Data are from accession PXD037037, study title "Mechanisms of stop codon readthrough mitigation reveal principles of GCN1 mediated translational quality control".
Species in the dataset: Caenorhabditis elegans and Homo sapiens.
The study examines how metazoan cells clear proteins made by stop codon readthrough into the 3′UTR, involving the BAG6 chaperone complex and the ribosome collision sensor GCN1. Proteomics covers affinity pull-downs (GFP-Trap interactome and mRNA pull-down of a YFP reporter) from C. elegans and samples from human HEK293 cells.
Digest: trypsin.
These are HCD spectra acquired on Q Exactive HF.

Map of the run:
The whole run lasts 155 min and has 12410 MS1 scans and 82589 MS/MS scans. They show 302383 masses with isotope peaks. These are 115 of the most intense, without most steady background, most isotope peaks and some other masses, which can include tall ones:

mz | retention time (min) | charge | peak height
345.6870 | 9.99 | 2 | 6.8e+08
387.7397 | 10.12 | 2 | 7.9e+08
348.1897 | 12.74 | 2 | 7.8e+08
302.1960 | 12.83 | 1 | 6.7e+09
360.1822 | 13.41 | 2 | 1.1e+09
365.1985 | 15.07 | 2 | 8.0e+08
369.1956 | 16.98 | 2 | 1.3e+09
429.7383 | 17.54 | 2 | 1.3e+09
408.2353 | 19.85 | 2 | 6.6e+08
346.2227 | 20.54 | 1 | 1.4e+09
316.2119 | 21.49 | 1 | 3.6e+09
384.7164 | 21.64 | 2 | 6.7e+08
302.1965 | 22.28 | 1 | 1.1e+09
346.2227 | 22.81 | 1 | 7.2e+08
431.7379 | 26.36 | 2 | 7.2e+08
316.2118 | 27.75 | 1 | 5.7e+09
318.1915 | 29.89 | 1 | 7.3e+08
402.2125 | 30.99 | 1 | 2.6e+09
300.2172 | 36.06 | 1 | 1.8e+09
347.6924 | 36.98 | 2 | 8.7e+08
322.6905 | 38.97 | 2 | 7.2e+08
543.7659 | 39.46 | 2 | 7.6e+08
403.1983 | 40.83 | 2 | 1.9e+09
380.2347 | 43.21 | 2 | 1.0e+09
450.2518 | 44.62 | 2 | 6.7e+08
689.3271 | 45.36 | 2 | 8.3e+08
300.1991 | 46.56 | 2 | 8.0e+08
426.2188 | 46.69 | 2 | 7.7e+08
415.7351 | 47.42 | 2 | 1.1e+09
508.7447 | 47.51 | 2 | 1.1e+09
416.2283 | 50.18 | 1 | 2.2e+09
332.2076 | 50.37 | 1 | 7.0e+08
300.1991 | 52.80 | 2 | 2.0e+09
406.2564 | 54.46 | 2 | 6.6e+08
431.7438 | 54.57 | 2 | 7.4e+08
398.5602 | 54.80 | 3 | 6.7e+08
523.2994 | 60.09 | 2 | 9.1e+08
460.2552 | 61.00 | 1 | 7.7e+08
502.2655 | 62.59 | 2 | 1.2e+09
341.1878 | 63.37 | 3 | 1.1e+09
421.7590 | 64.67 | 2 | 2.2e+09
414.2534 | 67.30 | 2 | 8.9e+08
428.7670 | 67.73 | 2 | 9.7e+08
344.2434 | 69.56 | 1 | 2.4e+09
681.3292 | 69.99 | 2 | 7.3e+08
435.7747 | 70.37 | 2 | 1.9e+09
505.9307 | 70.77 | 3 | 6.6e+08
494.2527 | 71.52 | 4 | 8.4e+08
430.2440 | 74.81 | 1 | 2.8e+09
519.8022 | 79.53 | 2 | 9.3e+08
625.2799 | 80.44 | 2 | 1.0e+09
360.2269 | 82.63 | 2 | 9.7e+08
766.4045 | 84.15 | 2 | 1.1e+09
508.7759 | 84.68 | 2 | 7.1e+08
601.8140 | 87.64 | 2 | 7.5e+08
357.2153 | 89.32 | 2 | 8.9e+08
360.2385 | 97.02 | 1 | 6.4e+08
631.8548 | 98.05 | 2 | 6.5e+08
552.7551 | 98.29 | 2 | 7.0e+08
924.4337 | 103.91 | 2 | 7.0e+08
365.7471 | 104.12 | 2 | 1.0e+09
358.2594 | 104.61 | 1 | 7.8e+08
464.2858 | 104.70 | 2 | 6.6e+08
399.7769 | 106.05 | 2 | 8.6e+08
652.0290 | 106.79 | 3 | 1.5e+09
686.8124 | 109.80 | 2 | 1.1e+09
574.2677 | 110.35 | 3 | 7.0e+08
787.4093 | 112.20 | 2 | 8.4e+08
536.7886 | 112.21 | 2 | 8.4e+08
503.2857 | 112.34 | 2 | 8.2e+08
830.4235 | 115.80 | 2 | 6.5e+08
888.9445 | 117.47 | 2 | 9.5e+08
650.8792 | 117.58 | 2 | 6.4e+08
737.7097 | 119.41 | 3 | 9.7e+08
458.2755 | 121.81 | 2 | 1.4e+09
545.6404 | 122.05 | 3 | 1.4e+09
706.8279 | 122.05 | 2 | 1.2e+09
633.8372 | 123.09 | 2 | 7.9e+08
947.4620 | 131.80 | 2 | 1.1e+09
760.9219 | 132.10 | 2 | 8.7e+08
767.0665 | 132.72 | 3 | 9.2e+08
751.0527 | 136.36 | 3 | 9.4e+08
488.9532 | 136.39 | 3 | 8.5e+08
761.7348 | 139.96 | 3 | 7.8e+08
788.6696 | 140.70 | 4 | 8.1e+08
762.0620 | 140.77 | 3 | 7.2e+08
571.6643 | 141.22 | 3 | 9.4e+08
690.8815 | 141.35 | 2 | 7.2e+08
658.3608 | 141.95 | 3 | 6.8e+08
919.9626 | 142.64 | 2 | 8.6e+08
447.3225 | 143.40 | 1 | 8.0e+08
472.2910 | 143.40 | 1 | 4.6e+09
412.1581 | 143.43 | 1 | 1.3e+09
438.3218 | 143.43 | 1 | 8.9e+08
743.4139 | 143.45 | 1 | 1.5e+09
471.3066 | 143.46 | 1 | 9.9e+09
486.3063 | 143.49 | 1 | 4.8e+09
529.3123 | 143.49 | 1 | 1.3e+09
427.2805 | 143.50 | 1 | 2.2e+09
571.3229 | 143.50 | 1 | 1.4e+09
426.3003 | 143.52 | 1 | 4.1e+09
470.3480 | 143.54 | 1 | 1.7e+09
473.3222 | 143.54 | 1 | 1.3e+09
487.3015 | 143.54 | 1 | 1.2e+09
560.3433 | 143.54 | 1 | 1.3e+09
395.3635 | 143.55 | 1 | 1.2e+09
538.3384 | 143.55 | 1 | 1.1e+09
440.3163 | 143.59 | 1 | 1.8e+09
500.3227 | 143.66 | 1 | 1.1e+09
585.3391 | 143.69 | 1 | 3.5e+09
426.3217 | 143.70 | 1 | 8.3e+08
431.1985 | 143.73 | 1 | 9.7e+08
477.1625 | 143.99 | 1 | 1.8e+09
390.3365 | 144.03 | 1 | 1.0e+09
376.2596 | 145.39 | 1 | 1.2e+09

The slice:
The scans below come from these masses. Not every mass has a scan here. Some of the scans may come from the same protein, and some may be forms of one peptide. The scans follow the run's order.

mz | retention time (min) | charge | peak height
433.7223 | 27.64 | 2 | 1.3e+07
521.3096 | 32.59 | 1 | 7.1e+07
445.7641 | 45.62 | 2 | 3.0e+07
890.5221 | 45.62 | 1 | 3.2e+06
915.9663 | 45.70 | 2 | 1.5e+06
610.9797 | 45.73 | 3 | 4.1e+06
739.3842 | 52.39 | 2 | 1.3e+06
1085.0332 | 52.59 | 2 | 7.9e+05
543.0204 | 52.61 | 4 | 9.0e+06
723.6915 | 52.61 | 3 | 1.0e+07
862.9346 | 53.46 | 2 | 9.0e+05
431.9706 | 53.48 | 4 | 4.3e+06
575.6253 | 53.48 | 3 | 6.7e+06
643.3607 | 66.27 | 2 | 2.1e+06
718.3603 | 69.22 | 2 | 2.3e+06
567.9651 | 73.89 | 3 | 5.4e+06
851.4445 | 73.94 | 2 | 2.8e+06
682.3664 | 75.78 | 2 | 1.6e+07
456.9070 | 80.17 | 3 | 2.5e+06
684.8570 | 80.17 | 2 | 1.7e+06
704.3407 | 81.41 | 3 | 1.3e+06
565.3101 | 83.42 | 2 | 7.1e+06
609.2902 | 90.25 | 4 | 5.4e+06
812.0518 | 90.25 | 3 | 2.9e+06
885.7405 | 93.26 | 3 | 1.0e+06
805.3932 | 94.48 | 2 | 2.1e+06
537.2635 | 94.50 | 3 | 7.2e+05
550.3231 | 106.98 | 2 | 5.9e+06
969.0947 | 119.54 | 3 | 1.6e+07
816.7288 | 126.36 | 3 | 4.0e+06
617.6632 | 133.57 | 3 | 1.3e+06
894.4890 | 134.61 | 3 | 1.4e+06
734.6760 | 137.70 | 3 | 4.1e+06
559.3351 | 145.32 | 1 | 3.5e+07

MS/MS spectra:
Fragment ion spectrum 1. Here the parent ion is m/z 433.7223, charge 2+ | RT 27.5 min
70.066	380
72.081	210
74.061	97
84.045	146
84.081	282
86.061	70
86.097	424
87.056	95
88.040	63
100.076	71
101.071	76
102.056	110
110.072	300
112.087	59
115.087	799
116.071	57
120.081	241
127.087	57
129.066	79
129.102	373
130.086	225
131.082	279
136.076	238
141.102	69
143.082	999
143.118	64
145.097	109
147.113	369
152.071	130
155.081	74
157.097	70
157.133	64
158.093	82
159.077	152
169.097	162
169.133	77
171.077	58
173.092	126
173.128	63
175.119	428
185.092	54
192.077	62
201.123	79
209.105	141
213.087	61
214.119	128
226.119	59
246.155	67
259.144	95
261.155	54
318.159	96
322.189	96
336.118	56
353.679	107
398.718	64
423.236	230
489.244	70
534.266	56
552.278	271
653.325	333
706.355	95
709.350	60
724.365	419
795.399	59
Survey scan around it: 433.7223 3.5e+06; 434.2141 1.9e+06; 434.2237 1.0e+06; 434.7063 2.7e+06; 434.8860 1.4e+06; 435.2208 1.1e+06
Likeliest peptide: AAATETFR [high]
Fragment assignments: 175.119 (y1), 322.189 (y2), 423.236 (y3), 552.278 (y4), 653.325 (y5), 724.365 (y6), 795.399 (y7), 143.082 (b2), 214.119 (b3), 158.093 (y1-NH3), 534.266 (y4-H2O), 318.159 (y5-H2O 2+), 706.355 (y6-H2O), 353.679 (y6-H2O 2+), 115.087 (a2), 145.097 (int AT-CO), 155.081 (int AT-H2O), 173.092 (int AT), 74.061 (immonium T), 84.045 (immonium E-H2O), 102.056 (immonium E), 112.087 (immonium R-NH3), 120.081 (immonium F)

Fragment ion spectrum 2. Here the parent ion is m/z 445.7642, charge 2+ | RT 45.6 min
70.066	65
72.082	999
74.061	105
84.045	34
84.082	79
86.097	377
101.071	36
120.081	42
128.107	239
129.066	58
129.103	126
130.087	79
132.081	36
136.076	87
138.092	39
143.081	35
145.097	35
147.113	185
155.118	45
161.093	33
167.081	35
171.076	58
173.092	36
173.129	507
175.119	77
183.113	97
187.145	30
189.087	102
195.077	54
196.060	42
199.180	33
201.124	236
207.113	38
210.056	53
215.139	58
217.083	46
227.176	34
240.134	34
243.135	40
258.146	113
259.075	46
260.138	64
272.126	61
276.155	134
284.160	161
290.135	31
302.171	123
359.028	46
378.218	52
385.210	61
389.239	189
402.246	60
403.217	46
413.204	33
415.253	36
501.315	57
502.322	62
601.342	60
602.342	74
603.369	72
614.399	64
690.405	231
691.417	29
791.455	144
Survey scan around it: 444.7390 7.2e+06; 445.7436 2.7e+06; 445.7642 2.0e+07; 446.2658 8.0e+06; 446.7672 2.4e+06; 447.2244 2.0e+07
Likeliest peptide: VTSTILEK [high]
Fragment assignments: 147.113 (y1), 276.155 (y2), 389.239 (y3), 502.322 (y4), 603.369 (y5), 690.405 (y6), 791.455 (y7), 201.124 (b2), 129.103 (y1-H2O), 130.087 (y1-NH3), 258.146 (y2-H2O), 183.113 (b2-H2O), 173.129 (a2), 161.093 (int TS-CO), 171.076 (int TS-H2O), 187.145 (int TI-CO), 189.087 (int TS), 199.180 (int IL-CO), 215.139 (int TI), 227.176 (int IL), 243.135 (int LE), 272.126 (int TST-H2O), 284.160 (int STI-H2O), 290.135 (int TST), 302.171 (int STI), 403.217 (int TSTI), 415.253 (int STIL), 72.082 (immonium V), 74.061 (immonium T), 84.045 (immonium E-H2O), 84.082 (immonium K-NH3), 86.097 (immonium L/I)

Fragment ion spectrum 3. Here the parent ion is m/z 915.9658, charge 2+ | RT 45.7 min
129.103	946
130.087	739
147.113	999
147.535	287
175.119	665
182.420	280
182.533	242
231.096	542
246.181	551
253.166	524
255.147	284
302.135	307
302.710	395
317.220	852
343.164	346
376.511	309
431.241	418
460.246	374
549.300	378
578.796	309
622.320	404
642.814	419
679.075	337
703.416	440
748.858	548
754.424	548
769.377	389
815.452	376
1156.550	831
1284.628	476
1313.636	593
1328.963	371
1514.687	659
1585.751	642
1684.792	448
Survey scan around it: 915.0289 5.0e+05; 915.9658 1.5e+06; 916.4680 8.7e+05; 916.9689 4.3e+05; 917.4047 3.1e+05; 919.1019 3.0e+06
Likeliest peptide: LRNQLEESGEQTEAVK [fairly high]
Fragment assignments: 147.113 (y1), 246.181 (y2), 317.220 (y3), 754.424 (b6), 1156.550 (b10), 1284.628 (b11), 642.814 (b11 2+), 1514.687 (b13), 1585.751 (b14), 1684.792 (b15), 129.103 (y1-H2O), 130.087 (y1-NH3), 253.166 (b2-NH3), 748.858 (b13-H2O 2+), 231.096 (int TE), 302.135 (int TEA)

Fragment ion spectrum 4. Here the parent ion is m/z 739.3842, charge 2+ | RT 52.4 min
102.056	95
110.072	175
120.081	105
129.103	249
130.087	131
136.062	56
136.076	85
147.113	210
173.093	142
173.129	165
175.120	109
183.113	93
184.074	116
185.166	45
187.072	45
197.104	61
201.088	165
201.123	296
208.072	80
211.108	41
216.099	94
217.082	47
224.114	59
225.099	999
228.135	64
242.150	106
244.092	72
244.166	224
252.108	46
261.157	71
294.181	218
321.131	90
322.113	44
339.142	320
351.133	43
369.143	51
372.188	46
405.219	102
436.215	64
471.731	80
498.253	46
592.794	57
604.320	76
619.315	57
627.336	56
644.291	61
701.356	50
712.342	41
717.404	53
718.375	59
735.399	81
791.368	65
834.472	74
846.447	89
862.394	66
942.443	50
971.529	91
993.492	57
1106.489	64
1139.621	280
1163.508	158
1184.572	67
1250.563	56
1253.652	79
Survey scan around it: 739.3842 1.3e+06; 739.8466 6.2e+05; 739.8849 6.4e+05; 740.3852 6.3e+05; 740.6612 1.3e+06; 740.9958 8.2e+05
Likeliest peptide: SHNPAHVQALEFK [high]
Fragment assignments: 147.113 (y1), 294.181 (y2), 735.399 (y6), 834.472 (y7), 971.529 (y8), 1139.621 (y10), 627.336 (y11 2+), 225.099 (b2), 339.142 (b3), 644.291 (b6), 436.215 (b8 2+), 471.731 (b9 2+), 1184.572 (b11), 592.794 (b11 2+), 129.103 (y1-H2O), 130.087 (y1-NH3), 718.375 (y6-NH3), 321.131 (b3-H2O), 322.113 (b3-NH3), 197.104 (a2), 224.114 (int HN-CO), 228.135 (int VQ), 252.108 (int HN), 604.320 (int PAHVQA), 102.056 (immonium E), 110.072 (immonium H), 120.081 (immonium F)

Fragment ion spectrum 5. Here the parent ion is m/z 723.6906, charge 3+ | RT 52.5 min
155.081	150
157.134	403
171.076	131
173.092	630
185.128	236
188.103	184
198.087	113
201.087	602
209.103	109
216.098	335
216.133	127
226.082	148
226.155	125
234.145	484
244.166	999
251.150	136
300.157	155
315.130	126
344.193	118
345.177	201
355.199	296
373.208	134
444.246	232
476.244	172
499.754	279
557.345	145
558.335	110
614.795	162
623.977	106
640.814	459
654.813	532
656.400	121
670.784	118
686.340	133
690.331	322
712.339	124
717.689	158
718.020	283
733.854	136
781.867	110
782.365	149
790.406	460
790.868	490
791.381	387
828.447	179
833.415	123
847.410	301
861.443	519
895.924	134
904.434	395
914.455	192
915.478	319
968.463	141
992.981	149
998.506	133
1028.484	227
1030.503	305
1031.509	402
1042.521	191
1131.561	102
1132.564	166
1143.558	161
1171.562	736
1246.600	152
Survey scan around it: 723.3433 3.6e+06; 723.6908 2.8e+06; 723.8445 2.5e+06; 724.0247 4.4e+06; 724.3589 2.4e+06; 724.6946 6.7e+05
Likeliest peptide: LADELRSEQEHASNLNQSK [high]
Fragment assignments: 234.145 (y2), 476.244 (y4), 790.406 (y7), 861.443 (y8), 998.506 (y9), 499.754 (y9 2+), 623.977 (y16 3+), 1028.484 (y18 2+), 185.128 (b2), 300.157 (b3), 914.455 (b8), 1042.521 (b9), 1171.562 (b10), 654.813 (b11 2+), 690.331 (b12 2+), 733.854 (b13 2+), 790.868 (b14 2+), 847.410 (b15 2+), 904.434 (b16 2+), 968.463 (b17 2+), 216.133 (y2-H2O), 344.193 (y3-H2O), 345.177 (y3-NH3), 173.092 (y3-NH3 2+), 686.340 (y6-NH3), 781.867 (b14-H2O 2+), 895.924 (b16-NH3 2+), 157.134 (a2), 1143.558 (a10), 717.689 (p-H2O 3+), 718.020 (p-NH3 3+), 188.103 (int QS-CO), 198.087 (int QS-H2O), 209.103 (int HA), 216.098 (int QS), 782.365 (b14-H2O 2+ isotope)

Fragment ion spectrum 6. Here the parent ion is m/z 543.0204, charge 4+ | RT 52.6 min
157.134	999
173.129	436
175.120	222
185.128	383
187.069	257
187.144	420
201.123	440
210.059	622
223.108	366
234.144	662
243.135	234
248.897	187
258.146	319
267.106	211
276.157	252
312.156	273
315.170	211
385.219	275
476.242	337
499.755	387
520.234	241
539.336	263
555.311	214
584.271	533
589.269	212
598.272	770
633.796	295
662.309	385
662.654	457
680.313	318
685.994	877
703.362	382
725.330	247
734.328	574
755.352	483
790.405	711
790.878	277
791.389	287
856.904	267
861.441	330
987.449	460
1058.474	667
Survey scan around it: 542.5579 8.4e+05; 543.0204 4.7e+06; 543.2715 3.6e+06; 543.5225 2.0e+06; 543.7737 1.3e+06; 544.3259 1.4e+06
The same neutral mass as scan 5, in a different charge state and at about the same time. Shared peaks include scan 5's b2, y2, y4, y7, y8 and y9 2+.
Likeliest peptide: LADELRSEQEHASNLNQSK [high]
Fragment assignments: 234.144 (y2), 476.242 (y4), 790.405 (y7), 861.441 (y8), 499.755 (y9 2+), 662.309 (y17 3+), 685.994 (y18 3+), 185.128 (b2), 725.330 (b13-NH3 2+), 157.134 (a2)

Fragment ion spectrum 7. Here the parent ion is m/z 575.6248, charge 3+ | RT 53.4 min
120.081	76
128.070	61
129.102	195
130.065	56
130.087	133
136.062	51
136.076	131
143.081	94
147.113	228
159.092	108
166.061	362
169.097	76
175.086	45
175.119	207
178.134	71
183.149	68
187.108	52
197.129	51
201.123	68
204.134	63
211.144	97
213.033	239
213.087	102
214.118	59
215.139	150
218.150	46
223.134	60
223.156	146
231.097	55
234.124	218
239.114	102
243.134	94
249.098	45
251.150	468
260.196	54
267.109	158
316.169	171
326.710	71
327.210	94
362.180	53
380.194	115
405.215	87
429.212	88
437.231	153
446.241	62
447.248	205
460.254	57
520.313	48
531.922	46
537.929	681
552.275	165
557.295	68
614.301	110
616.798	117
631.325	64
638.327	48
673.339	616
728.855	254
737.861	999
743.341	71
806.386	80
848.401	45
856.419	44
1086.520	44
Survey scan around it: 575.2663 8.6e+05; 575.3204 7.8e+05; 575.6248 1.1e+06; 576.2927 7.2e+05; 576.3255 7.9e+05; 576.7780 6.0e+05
Likeliest peptide: IHELETELEGENRR [high]
Fragment assignments: 175.119 (y1), 223.134 (y3 2+), 631.325 (y5), 316.169 (y5 2+), 437.231 (y7 2+), 552.275 (y9 2+), 616.798 (y10 2+), 673.339 (y11 2+), 737.861 (y12 2+), 806.386 (y13 2+), 537.929 (y13 3+), 251.150 (b2), 380.194 (b3), 614.301 (y5-NH3), 743.341 (y6-NH3), 856.419 (y7-NH3), 1086.520 (y9-NH3), 728.855 (y12-H2O 2+), 362.180 (b3-H2O), 223.156 (a2), 213.087 (int ET-H2O), 215.139 (int EL-CO), 231.097 (int ET), 239.114 (int HE-CO), 243.134 (int EL), 249.098 (int HE-H2O), 267.109 (int HE)

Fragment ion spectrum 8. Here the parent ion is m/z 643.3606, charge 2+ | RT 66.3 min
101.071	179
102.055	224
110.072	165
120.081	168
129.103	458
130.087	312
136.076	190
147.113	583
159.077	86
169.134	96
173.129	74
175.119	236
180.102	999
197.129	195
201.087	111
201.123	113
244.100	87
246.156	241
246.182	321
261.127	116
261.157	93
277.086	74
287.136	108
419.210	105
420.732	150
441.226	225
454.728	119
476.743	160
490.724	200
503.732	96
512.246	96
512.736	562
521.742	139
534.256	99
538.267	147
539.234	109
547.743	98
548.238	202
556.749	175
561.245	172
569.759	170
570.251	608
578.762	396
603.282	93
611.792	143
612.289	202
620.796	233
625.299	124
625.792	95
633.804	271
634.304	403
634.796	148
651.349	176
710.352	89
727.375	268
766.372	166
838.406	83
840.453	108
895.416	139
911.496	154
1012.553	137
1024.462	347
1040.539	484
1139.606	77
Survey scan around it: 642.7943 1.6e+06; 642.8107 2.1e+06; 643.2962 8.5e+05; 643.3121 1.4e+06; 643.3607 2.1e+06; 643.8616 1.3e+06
Likeliest peptide: RQAELELAEVK [high]
Fragment assignments: 147.113 (y1), 246.182 (y2), 727.375 (b6), 840.453 (b7), 420.732 (b7 2+), 911.496 (b8), 1040.539 (b9), 1139.606 (b10), 129.103 (y1-H2O), 130.087 (y1-NH3), 710.352 (b6-NH3), 101.071 (immonium Q), 102.055 (immonium E)
Probable second peptide in the scan: LM(+15.99)EEDIYEAR/2 at m/z 642.79, with 175.119 (y1), 246.156 (y2), 261.127 (b2), 651.349 (y5), 766.372 (y6), 895.416 (y7), 1024.462 (y8)

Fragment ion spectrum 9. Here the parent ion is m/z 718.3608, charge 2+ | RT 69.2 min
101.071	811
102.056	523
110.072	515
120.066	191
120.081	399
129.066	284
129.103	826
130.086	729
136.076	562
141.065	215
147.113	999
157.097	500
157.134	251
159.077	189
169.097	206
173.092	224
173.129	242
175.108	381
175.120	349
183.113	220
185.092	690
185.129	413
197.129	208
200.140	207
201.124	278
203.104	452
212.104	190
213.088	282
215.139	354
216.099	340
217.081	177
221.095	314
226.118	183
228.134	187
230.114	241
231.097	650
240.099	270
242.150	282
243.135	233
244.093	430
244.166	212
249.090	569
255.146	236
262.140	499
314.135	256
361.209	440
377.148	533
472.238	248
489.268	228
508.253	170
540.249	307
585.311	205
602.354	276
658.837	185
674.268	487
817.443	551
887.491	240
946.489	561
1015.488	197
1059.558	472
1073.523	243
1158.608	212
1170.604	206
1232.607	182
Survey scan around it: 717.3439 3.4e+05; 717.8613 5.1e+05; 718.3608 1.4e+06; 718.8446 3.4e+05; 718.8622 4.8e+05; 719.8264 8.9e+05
Likeliest peptide: M(+15.99)TQLESQLQVDK [high]
Fragment assignments: 147.113 (y1), 262.140 (y2), 361.209 (y3), 489.268 (y4), 602.354 (y5), 817.443 (y7), 946.489 (y8), 1059.558 (y9), 249.090 (b2), 377.148 (b3), 129.103 (y1-H2O), 130.086 (y1-NH3), 472.238 (y4-NH3), 1170.604 (y10-NH3), 585.311 (y10-H2O 2+), 185.092 (b2-CH4SO), 221.095 (a2), 101.071 (immonium Q), 102.056 (immonium E)

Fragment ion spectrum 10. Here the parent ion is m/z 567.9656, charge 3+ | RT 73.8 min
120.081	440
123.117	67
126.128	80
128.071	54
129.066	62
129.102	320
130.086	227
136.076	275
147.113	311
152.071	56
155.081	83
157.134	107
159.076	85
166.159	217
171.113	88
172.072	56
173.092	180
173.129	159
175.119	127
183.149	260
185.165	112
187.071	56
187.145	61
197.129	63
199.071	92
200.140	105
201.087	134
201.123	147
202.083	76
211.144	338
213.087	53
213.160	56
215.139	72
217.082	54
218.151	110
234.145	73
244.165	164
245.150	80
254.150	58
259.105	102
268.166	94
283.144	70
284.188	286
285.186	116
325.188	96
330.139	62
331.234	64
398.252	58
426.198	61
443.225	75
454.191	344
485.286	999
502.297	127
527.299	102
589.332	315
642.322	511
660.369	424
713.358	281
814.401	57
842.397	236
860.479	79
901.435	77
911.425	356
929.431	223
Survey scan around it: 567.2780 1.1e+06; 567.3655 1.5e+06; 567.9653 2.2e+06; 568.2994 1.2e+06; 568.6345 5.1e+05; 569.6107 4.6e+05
Likeliest peptide: RQIEDAESLASGNLAK [high]
Fragment assignments: 147.113 (y1), 218.151 (y2), 331.234 (y3), 502.297 (y5), 589.332 (y6), 660.369 (y7), 860.479 (y9), 398.252 (b3), 527.299 (b4), 642.322 (b5), 713.358 (b6), 842.397 (b7), 929.431 (b8), 129.102 (y1-H2O), 130.086 (y1-NH3), 200.140 (y2-H2O), 201.123 (y2-NH3), 911.425 (b8-H2O), 814.401 (a7), 901.435 (a8), 259.105 (int SGN), 330.139 (int ASGN)

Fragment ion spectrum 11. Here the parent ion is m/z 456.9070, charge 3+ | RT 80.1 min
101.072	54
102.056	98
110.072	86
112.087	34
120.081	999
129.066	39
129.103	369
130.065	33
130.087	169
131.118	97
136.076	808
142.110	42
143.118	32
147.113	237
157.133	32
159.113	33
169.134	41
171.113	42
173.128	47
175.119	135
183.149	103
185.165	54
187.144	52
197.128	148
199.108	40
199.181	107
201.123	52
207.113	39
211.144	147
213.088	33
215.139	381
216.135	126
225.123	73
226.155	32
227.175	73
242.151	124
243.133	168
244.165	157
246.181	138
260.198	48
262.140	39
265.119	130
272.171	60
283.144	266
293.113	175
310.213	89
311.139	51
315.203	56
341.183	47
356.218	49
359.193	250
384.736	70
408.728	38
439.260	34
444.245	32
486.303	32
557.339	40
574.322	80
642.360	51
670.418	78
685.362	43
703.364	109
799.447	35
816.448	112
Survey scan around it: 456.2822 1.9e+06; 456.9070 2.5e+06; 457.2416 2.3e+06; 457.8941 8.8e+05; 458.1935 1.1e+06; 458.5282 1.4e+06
Likeliest peptide: FYEILESKPDK [high]
Fragment assignments: 147.113 (y1), 262.140 (y2), 359.193 (y3), 574.322 (y5), 703.364 (y6), 816.448 (y7), 408.728 (y7 2+), 311.139 (b2), 129.103 (y1-H2O), 130.087 (y1-NH3), 341.183 (y3-H2O), 283.144 (a2), 199.181 (int IL-CO), 213.088 (int PD), 215.139 (int EI-CO), 216.135 (int SK), 225.123 (int EI-H2O), 226.155 (int KP), 227.175 (int IL), 243.133 (int EI), 265.119 (int YE-CO), 293.113 (int YE), 356.218 (int EIL), 102.056 (immonium E), 120.081 (immonium F), 136.076 (immonium Y)

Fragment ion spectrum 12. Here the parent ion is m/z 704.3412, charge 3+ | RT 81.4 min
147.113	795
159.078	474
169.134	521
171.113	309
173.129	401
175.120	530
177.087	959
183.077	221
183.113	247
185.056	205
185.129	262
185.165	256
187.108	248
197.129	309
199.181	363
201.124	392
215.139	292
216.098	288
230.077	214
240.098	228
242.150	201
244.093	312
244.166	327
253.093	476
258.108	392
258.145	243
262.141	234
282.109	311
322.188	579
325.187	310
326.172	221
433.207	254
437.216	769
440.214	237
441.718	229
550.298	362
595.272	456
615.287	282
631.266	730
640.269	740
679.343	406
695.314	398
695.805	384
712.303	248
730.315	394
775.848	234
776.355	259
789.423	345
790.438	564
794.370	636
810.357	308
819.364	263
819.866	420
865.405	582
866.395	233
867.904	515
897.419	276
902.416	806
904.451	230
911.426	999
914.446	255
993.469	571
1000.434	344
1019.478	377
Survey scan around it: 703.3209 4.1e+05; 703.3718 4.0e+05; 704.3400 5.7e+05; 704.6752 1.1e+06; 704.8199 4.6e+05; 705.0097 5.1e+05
Likeliest peptide: LAHDLEDAQVDADRANSIAS [high]
Fragment assignments: 177.087 (y2), 904.451 (y9), 1019.478 (y10), 185.129 (b2), 322.188 (b3), 437.216 (b4), 550.298 (b5), 679.343 (b6), 794.370 (b7), 865.405 (b8), 433.207 (b8 2+), 993.469 (b9), 867.904 (b16 2+), 911.426 (b17 2+), 159.078 (y2-H2O), 615.287 (y12-NH3 2+), 776.355 (b7-H2O), 902.416 (b17-H2O 2+)

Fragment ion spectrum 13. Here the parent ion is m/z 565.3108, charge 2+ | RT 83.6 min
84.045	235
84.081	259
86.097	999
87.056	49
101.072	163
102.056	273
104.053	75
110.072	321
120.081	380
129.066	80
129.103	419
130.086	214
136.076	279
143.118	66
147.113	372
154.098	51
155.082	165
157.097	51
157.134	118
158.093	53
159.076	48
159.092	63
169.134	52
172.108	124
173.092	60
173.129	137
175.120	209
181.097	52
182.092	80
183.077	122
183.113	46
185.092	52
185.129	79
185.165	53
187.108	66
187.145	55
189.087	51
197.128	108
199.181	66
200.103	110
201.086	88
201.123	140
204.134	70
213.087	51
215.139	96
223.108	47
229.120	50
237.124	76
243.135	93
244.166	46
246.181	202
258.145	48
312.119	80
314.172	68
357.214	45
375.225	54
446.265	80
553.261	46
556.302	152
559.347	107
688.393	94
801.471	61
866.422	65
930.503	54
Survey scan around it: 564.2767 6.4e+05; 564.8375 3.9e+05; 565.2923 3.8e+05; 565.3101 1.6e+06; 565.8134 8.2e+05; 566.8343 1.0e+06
Likeliest peptide: QAELELAEVK [high]
Fragment assignments: 147.113 (y1), 246.181 (y2), 375.225 (y3), 446.265 (y4), 559.347 (y5), 688.393 (y6), 801.471 (y7), 200.103 (b2), 129.103 (y1-H2O), 130.086 (y1-NH3), 357.214 (y3-H2O), 182.092 (b2-H2O), 183.077 (b2-NH3), 312.119 (b3-NH3), 553.261 (b5-H2O), 866.422 (b8-H2O), 101.072 (a1), 172.108 (a2), 556.302 (p-H2O 2+), 314.172 (int AEL), 84.045 (immonium E-H2O), 84.081 (immonium K-NH3), 86.097 (immonium L/I), 102.056 (immonium E)

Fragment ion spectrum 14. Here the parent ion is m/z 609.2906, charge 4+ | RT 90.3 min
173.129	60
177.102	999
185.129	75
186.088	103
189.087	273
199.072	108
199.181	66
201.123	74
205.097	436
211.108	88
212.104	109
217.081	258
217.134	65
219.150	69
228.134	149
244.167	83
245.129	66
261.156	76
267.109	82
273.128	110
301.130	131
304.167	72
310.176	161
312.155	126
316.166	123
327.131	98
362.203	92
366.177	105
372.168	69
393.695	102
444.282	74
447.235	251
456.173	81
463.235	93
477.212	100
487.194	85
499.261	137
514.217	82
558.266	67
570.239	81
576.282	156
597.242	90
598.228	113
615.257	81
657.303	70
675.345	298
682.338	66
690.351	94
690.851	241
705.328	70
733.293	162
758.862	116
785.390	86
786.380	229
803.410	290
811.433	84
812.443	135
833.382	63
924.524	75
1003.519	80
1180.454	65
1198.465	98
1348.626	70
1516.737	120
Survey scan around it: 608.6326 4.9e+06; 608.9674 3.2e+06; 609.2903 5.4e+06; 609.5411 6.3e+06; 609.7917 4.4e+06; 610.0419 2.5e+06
Likeliest peptide: GFVQDAYHPATEDSIQVEHYK [high]
Fragment assignments: 310.176 (y2), 447.235 (y3), 576.282 (y4), 675.345 (y5), 803.410 (y6), 1003.519 (y8), 1348.626 (y11), 1516.737 (y13), 758.862 (y13 2+), 205.097 (b2), 304.167 (b3), 558.266 (y4-H2O), 785.390 (y6-H2O), 786.380 (y6-NH3), 393.695 (y6-NH3 2+), 177.102 (a2), 173.129 (int SI-CO), 201.123 (int SI), 228.134 (int VQ), 267.109 (int EH), 301.130 (int YH), 366.177 (int VEH), 372.168 (int AYH), 487.194 (int DAYH), 514.217 (int PATED)

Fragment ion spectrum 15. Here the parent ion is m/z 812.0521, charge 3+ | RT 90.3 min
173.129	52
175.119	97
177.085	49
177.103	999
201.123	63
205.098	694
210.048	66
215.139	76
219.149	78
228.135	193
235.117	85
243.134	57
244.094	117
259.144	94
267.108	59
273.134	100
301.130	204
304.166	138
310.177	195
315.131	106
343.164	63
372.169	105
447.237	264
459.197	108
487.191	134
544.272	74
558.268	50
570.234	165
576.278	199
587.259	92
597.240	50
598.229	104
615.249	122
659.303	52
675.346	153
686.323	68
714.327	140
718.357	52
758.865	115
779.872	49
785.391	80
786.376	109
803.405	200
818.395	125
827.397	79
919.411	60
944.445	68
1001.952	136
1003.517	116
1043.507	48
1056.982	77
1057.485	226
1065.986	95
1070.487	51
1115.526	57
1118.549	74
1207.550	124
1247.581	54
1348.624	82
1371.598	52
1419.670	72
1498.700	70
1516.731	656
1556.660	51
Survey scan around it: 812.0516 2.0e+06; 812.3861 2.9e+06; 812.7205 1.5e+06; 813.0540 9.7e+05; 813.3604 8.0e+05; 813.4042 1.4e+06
The same neutral mass as scan 14, in a different charge state and at about the same time. The peaks in common include that scan's y3, y4, y5, y6, y8, y11, y13 and y13 2+.
Likeliest peptide: GFVQDAYHPATEDSIQVEHYK [high]
Fragment assignments: 310.177 (y2), 447.237 (y3), 576.278 (y4), 675.346 (y5), 803.405 (y6), 1003.517 (y8), 1118.549 (y9), 1247.581 (y10), 1348.624 (y11), 1419.670 (y12), 1516.731 (y13), 758.865 (y13 2+), 827.397 (y14 2+), 944.445 (y16 2+), 1001.952 (y17 2+), 1065.986 (y18 2+), 1115.526 (y19 2+), 205.098 (b2), 304.166 (b3), 558.268 (y4-H2O), 785.391 (y6-H2O), 786.376 (y6-NH3), 1498.700 (y13-H2O), 818.395 (y14-H2O 2+), 1056.982 (y18-H2O 2+), 1057.485 (y18-NH3 2+), 177.103 (a2), 173.129 (int SI-CO), 201.123 (int SI), 228.135 (int VQ), 235.117 (int HP), 244.094 (int QD), 267.108 (int EH), 273.134 (int YH-CO), 301.130 (int YH), 315.131 (int QDA), 343.164 (int VQD), 372.169 (int AYH), 487.191 (int DAYH)

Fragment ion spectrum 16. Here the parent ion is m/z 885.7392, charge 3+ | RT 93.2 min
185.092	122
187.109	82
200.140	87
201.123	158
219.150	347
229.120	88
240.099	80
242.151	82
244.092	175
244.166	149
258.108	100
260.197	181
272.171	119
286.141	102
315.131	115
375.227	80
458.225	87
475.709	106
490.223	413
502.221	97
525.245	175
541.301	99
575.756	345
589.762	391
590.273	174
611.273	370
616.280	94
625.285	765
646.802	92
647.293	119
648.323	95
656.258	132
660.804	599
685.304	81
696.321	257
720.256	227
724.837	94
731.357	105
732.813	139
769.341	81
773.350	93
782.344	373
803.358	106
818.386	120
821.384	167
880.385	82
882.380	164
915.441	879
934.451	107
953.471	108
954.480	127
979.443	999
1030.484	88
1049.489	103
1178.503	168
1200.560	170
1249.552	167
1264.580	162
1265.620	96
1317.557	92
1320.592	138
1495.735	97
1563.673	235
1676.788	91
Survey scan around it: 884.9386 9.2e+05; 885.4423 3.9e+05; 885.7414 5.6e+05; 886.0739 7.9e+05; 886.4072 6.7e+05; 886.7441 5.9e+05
Likeliest peptide: VFGDQHHLDEAAAGDIPSM(+15.99)SADDLK [high]
Fragment assignments: 260.197 (y2), 375.227 (y3), 648.323 (y6), 882.380 (y8), 979.443 (y9), 490.223 (y9 2+), 1264.580 (y12), 821.384 (b7), 934.451 (b8), 1049.489 (b9), 525.245 (b9 2+), 1178.503 (b10), 589.762 (b10 2+), 1249.552 (b11), 625.285 (b11 2+), 1320.592 (b12), 660.804 (b12 2+), 696.321 (b13 2+), 724.837 (b14 2+), 1563.673 (b15), 782.344 (b15 2+), 1676.788 (b16), 731.357 (y7-CH4SO), 818.386 (y8-CH4SO), 915.441 (y9-CH4SO), 458.225 (y9-CH4SO 2+), 803.358 (b7-H2O), 616.280 (b11-H2O 2+), 773.350 (b15-H2O 2+), 219.150 (a2), 185.092 (int PS), 201.123 (int LD-CO), 229.120 (int LD), 244.092 (int DQ), 286.141 (int GDI), 315.131 (int AAGD)

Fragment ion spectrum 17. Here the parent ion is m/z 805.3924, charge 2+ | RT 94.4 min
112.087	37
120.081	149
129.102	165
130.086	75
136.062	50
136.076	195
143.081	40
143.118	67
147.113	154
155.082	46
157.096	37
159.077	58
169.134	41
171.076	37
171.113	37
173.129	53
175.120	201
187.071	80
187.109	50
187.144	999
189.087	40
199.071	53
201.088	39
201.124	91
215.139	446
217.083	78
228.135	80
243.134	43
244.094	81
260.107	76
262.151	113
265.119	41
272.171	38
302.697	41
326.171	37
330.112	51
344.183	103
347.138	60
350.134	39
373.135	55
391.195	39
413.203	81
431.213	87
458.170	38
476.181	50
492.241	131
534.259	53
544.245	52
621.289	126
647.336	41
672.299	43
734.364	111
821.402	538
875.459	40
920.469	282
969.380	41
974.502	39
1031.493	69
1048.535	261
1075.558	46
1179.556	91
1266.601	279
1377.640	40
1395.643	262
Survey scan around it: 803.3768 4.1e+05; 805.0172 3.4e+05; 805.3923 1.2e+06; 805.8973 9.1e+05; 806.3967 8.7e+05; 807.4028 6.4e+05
Likeliest peptide: TIESMQVSLETESR [high]
Fragment assignments: 175.120 (y1), 262.151 (y2), 391.195 (y3), 492.241 (y4), 621.289 (y5), 734.364 (y6), 821.402 (y7), 920.469 (y8), 1048.535 (y9), 1179.556 (y10), 1266.601 (y11), 1395.643 (y12), 215.139 (b2), 344.183 (b3), 431.213 (b4), 1031.493 (y9-NH3), 1377.640 (y12-H2O), 326.171 (b3-H2O), 413.203 (b4-H2O), 544.245 (b5-H2O), 672.299 (b6-H2O), 187.144 (a2), 173.129 (int SL-CO), 187.109 (int VS), 189.087 (int ES-CO), 199.071 (int ES-H2O), 201.124 (int SL), 217.083 (int ES), 228.135 (int QV), 243.134 (int IE), 260.107 (int MQ), 347.138 (int SMQ), 476.181 (int ESMQ), 112.087 (immonium R-NH3)
Probable second peptide in the scan: DAGEYTVEVINESGK/2 at m/z 805.88, with 147.113 (y1), 187.071 (b2), 244.094 (b3), 373.135 (b4), 647.336 (y6), 1075.558 (y10)

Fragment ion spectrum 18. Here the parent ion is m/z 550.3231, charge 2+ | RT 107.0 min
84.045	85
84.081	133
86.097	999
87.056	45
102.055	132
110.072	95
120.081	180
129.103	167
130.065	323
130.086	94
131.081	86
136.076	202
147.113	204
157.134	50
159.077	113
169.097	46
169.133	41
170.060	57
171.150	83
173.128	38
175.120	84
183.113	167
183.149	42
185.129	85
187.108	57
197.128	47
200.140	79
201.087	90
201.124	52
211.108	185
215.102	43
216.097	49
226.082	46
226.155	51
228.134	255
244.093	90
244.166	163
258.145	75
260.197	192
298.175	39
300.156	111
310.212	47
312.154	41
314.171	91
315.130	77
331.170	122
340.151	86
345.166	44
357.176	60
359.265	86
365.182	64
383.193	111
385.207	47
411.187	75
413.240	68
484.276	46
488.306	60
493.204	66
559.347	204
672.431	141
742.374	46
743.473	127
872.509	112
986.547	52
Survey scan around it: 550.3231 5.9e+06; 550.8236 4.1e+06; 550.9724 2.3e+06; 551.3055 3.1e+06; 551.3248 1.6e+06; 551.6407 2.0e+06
Likeliest peptide: LNEAIAEVLK [high]
Fragment assignments: 147.113 (y1), 260.197 (y2), 359.265 (y3), 488.306 (y4), 559.347 (y5), 672.431 (y6), 743.473 (y7), 872.509 (y8), 986.547 (y9), 228.134 (b2), 357.176 (b3), 129.103 (y1-H2O), 130.086 (y1-NH3), 211.108 (b2-NH3), 340.151 (b3-NH3), 411.187 (b4-NH3), 200.140 (a2), 157.134 (int AI-CO), 185.129 (int AI), 201.087 (int EA), 216.097 (int NE-CO), 226.082 (int NE-H2O), 244.093 (int NE), 300.156 (int AEV), 314.171 (int EAI), 315.130 (int NEA), 385.207 (int EAIA), 413.240 (int IAEV), 84.045 (immonium E-H2O), 84.081 (immonium K-NH3), 86.097 (immonium L/I), 87.056 (immonium N), 102.055 (immonium E)

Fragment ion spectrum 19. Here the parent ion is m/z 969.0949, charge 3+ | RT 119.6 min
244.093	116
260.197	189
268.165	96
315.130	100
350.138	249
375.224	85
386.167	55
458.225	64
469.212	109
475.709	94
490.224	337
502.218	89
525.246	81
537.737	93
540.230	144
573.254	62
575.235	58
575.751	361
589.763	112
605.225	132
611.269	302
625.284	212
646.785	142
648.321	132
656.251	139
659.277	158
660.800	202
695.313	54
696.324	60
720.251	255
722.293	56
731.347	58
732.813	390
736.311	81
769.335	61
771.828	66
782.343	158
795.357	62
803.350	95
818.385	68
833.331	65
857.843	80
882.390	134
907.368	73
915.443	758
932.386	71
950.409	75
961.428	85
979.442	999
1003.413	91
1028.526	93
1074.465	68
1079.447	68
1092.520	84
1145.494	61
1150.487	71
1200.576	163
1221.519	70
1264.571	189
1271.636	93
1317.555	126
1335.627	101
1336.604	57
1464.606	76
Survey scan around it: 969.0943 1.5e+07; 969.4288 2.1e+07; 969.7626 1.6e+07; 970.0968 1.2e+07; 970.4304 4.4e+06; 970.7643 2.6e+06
Likeliest peptide: VC(+47.98)VFGDQHHLDEAAAGDIPSM(+15.99)SADDLK [low]
Fragment assignments: 260.197 (y2), 375.224 (y3), 648.321 (y6), 795.357 (y7), 882.390 (y8), 979.442 (y9), 490.224 (y9 2+), 1092.520 (y10), 1264.571 (y12), 350.138 (b3), 907.368 (b17 2+), 818.385 (y8-CH4SO), 915.443 (y9-CH4SO), 961.428 (y9-H2O), 458.225 (y9-CH4SO 2+), 1028.526 (y10-CH4SO), 1200.576 (y12-CH4SO), 695.313 (y14-NH3 2+), 244.093 (int AGD), 315.130 (int AAGD), 605.225 (int PSM(+15.99)SAD)

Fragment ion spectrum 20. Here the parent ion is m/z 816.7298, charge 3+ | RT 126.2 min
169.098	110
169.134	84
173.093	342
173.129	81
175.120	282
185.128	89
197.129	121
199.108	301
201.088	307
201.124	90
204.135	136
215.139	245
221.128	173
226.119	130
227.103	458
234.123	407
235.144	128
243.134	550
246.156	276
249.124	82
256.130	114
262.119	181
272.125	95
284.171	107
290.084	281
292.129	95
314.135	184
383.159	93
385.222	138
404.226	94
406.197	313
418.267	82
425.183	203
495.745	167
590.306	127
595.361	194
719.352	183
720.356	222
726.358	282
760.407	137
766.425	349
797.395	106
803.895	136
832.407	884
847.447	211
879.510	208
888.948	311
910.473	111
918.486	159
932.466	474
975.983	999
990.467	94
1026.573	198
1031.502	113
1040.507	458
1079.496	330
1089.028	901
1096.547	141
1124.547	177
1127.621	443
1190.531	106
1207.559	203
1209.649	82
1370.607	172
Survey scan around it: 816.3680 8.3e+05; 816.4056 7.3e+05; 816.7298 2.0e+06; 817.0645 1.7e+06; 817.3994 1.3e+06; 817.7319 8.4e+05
Likeliest peptide: EAAPESSIGSLTSLDRDSWAEAR [high]
Fragment assignments: 175.120 (y1), 246.156 (y2), 719.352 (y6), 990.467 (y8), 495.745 (y8 2+), 803.895 (y14 2+), 832.407 (y15 2+), 888.948 (y16 2+), 932.466 (y17 2+), 975.983 (y18 2+), 1040.507 (y19 2+), 1089.028 (y20 2+), 726.358 (y20 3+), 1124.547 (y21 2+), 201.088 (b2), 272.125 (b3), 1031.502 (y19-H2O 2+), 173.093 (a2), 169.098 (int AP), 173.129 (int SI-CO), 197.129 (int LT-H2O), 199.108 (int PE-CO), 201.124 (int SI), 215.139 (int LT), 227.103 (int PE), 314.135 (int PES), 385.222 (int LDR)

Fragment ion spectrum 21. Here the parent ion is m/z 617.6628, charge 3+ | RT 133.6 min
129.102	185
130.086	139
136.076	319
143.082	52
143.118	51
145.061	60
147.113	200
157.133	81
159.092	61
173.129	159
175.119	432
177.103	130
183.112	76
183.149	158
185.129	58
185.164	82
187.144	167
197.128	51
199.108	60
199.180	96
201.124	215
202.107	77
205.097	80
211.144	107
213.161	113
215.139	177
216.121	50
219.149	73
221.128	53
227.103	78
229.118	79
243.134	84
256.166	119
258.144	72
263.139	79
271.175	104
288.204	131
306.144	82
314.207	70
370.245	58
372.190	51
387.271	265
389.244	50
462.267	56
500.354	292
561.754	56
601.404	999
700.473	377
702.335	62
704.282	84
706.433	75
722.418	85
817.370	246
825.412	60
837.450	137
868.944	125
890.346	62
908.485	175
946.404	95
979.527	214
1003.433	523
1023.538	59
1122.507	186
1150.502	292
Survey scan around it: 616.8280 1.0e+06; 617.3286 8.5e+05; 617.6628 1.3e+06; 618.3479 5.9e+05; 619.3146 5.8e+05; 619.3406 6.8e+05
Likeliest peptide: ISERTDDEGFVTLVLR as its M+1 isotope [high]
Fragment assignments: 175.119 (y1), 288.204 (y2), 387.271 (y3), 500.354 (y4), 601.404 (y5), 700.473 (y6), 868.944 (y15 2+), 201.124 (b2), 702.335 (b6), 817.370 (b7), 946.404 (b8), 1003.433 (b9), 1150.502 (b10), 271.175 (y2-NH3), 370.245 (y3-NH3), 183.112 (b2-H2O), 173.129 (a2), 1122.507 (a10), 177.103 (int GF-CO), 185.164 (int LV-CO), 187.144 (int TL-CO), 197.128 (int TL-H2O), 205.097 (int GF), 213.161 (int LV), 215.139 (int TL), 314.207 (int VTL)

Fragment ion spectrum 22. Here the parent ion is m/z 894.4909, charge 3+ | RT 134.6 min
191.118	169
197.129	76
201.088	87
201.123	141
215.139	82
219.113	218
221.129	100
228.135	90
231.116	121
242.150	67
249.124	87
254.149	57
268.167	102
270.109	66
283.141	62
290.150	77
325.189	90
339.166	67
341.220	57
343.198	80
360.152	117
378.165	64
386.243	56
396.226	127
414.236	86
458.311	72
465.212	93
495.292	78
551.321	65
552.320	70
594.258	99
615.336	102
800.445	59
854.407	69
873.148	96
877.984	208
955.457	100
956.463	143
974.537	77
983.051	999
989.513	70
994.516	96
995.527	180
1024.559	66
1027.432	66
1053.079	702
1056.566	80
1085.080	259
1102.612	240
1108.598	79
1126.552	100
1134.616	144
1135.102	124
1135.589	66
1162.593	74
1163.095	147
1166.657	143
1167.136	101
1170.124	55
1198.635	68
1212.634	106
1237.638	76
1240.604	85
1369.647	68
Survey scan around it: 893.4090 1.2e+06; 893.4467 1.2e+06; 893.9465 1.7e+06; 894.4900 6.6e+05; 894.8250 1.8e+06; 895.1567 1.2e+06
Likeliest peptide: ATLGAVGM(+15.99)PIGVQVAAPPYREEAVLR [fairly high]
Fragment assignments: 458.311 (y4), 615.336 (y10 2+), 877.984 (y16 2+), 983.051 (y18 2+), 1056.566 (y19 2+), 1085.080 (y20 2+), 1134.616 (y21 2+), 1170.124 (y22 2+), 1198.635 (y23 2+), 343.198 (b4), 414.236 (b5), 1212.634 (y10-NH3), 1053.079 (y20-CH4SO 2+), 1102.612 (y21-CH4SO 2+), 268.167 (b3-H2O), 325.189 (b4-H2O), 396.226 (b5-H2O), 495.292 (b6-H2O), 552.320 (b7-H2O), 974.537 (b20-H2O 2+), 386.243 (a5), 228.135 (int GAV), 242.150 (int LGA), 341.220 (int LGAV)

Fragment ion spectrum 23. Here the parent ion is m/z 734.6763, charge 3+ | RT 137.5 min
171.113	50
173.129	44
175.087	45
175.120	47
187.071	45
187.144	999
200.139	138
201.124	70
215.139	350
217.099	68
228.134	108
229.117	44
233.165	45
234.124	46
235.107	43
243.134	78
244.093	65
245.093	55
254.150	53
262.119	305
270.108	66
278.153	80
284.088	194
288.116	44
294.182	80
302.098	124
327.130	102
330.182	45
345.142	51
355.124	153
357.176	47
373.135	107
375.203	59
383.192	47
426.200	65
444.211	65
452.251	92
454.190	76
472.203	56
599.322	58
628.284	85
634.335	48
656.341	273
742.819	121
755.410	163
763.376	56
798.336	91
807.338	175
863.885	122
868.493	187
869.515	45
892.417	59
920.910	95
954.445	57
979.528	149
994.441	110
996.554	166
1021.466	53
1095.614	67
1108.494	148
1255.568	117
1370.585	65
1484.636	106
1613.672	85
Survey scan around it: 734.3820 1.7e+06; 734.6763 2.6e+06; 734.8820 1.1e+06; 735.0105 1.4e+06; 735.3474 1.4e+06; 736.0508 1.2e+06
Likeliest peptide: TLFNIENDFSEEEREAMK [high]
Fragment assignments: 278.153 (y2), 634.335 (y5), 763.376 (y6), 892.417 (y7), 1021.466 (y8), 1108.494 (y9), 1255.568 (y10), 628.284 (y10 2+), 1370.585 (y11), 1484.636 (y12), 742.819 (y12 2+), 1613.672 (y13), 807.338 (y13 2+), 863.885 (y14 2+), 920.910 (y15 2+), 994.441 (y16 2+), 215.139 (b2), 798.336 (y13-H2O 2+), 187.144 (a2), 200.139 (int NI-CO), 217.099 (int FS-H2O), 228.134 (int NI), 234.124 (int FN-CO), 235.107 (int FS), 243.134 (int IE), 244.093 (int EN), 262.119 (int FN), 357.176 (int NIE), 375.203 (int LFN), 472.203 (int IEND)

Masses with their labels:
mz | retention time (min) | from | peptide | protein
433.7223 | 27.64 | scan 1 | AAATETFR | myo-5
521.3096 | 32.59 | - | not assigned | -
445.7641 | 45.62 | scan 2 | VTSTILEK | skr-3
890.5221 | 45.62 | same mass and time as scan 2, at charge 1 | VTSTILEK | skr-3
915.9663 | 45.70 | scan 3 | LRNQLEESGEQTEAVK | myo-5
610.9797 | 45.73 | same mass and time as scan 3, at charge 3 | LRNQLEESGEQTEAVK | myo-5
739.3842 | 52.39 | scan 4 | SHNPAHVQALEFK | cpt-2
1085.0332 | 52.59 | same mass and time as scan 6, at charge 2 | LADELRSEQEHASNLNQSK | myo-5
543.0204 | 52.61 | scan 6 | LADELRSEQEHASNLNQSK | myo-5
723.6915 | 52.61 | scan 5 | LADELRSEQEHASNLNQSK | myo-5
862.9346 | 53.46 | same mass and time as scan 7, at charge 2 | IHELETELEGENRR | myo-5
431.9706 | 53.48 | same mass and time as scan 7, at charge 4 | IHELETELEGENRR | myo-5
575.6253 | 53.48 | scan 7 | IHELETELEGENRR | myo-5
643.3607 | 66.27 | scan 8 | RQAELELAEVK | myo-5
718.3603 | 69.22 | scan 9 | M(+15.99)TQLESQLQVDK | npp-1
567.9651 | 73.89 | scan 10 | RQIEDAESLASGNLAK | myo-5
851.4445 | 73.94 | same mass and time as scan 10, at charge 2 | RQIEDAESLASGNLAK | myo-5
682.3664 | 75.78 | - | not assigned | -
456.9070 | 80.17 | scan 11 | FYEILESKPDK | npp-1
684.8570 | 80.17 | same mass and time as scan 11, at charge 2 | FYEILESKPDK | npp-1
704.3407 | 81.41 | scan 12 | LAHDLEDAQVDADRANSIAS | myo-5
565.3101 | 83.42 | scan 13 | QAELELAEVK | myo-5
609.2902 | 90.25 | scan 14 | GFVQDAYHPATEDSIQVEHYK | faah-1
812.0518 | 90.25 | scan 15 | GFVQDAYHPATEDSIQVEHYK | faah-1
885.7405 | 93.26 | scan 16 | VFGDQHHLDEAAAGDIPSM(+15.99)SADDLK | rpl-10a
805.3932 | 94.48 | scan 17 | TIESMQVSLETESR | myo-5
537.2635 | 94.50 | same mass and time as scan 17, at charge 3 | TIESMQVSLETESR | myo-5
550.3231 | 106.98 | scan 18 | LNEAIAEVLK | rpl-10a
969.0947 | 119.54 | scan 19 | VC(+47.98)VFGDQHHLDEAAAGDIPSM(+15.99)SADDLK (only a guess) | rpl-10a, if the peptide is right
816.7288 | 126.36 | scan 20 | EAAPESSIGSLTSLDRDSWAEAR | cpt-2
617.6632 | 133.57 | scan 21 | ISERTDDEGFVTLVLR as its M+1 isotope | npp-1
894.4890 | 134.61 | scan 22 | ATLGAVGM(+15.99)PIGVQVAAPPYREEAVLR | faah-1
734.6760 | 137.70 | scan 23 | TLFNIENDFSEEEREAMK | skr-3
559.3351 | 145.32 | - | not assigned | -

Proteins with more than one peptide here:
- Scans 1, 3, 5, 6, 7, 8, 10, 12, 13 and 17: 9 peptides of MYOsin heavy chain structural genes (myo-5, Q21000). These scans cover residues 1431-1450, 1486-1509, 1603-1616, 1710-1720, 1775-1793, 1829-1842 and 1890-1905 of its 1974 residues.
- Scans 2 and 23: 2 peptides of Skp1-related protein (skr-3, G5EE67). These scans cover residues 58-65 and 142-159 of its 167 residues.
- Scans 4 and 20: 2 peptides of Calponin-homology (CH) domain-containing protein (cpt-2, G5ECS9). These scans cover residues 275-297 and 400-412 of its 646 residues.
- Scans 9, 11 and 21: 3 peptides of Nucleoporin Nup54 alpha-helical domain-containing protein (npp-1, Q9U3B9). These scans cover residues 320-335, 410-421 and 576-586 of its 639 residues.
- Scans 14, 15 and 22: 2 peptides of Fatty acid amide hydrolase 1 (faah-1, Q17449). These scans cover residues 152-172 and 535-560 of its 572 residues.
- Scans 16 and 18: 2 peptides of Large ribosomal subunit protein uL1 (rpl-10a, Q9N4I4). These scans cover residues 9-18 and 66-90 of its 216 residues. Scan 19 may belong here too.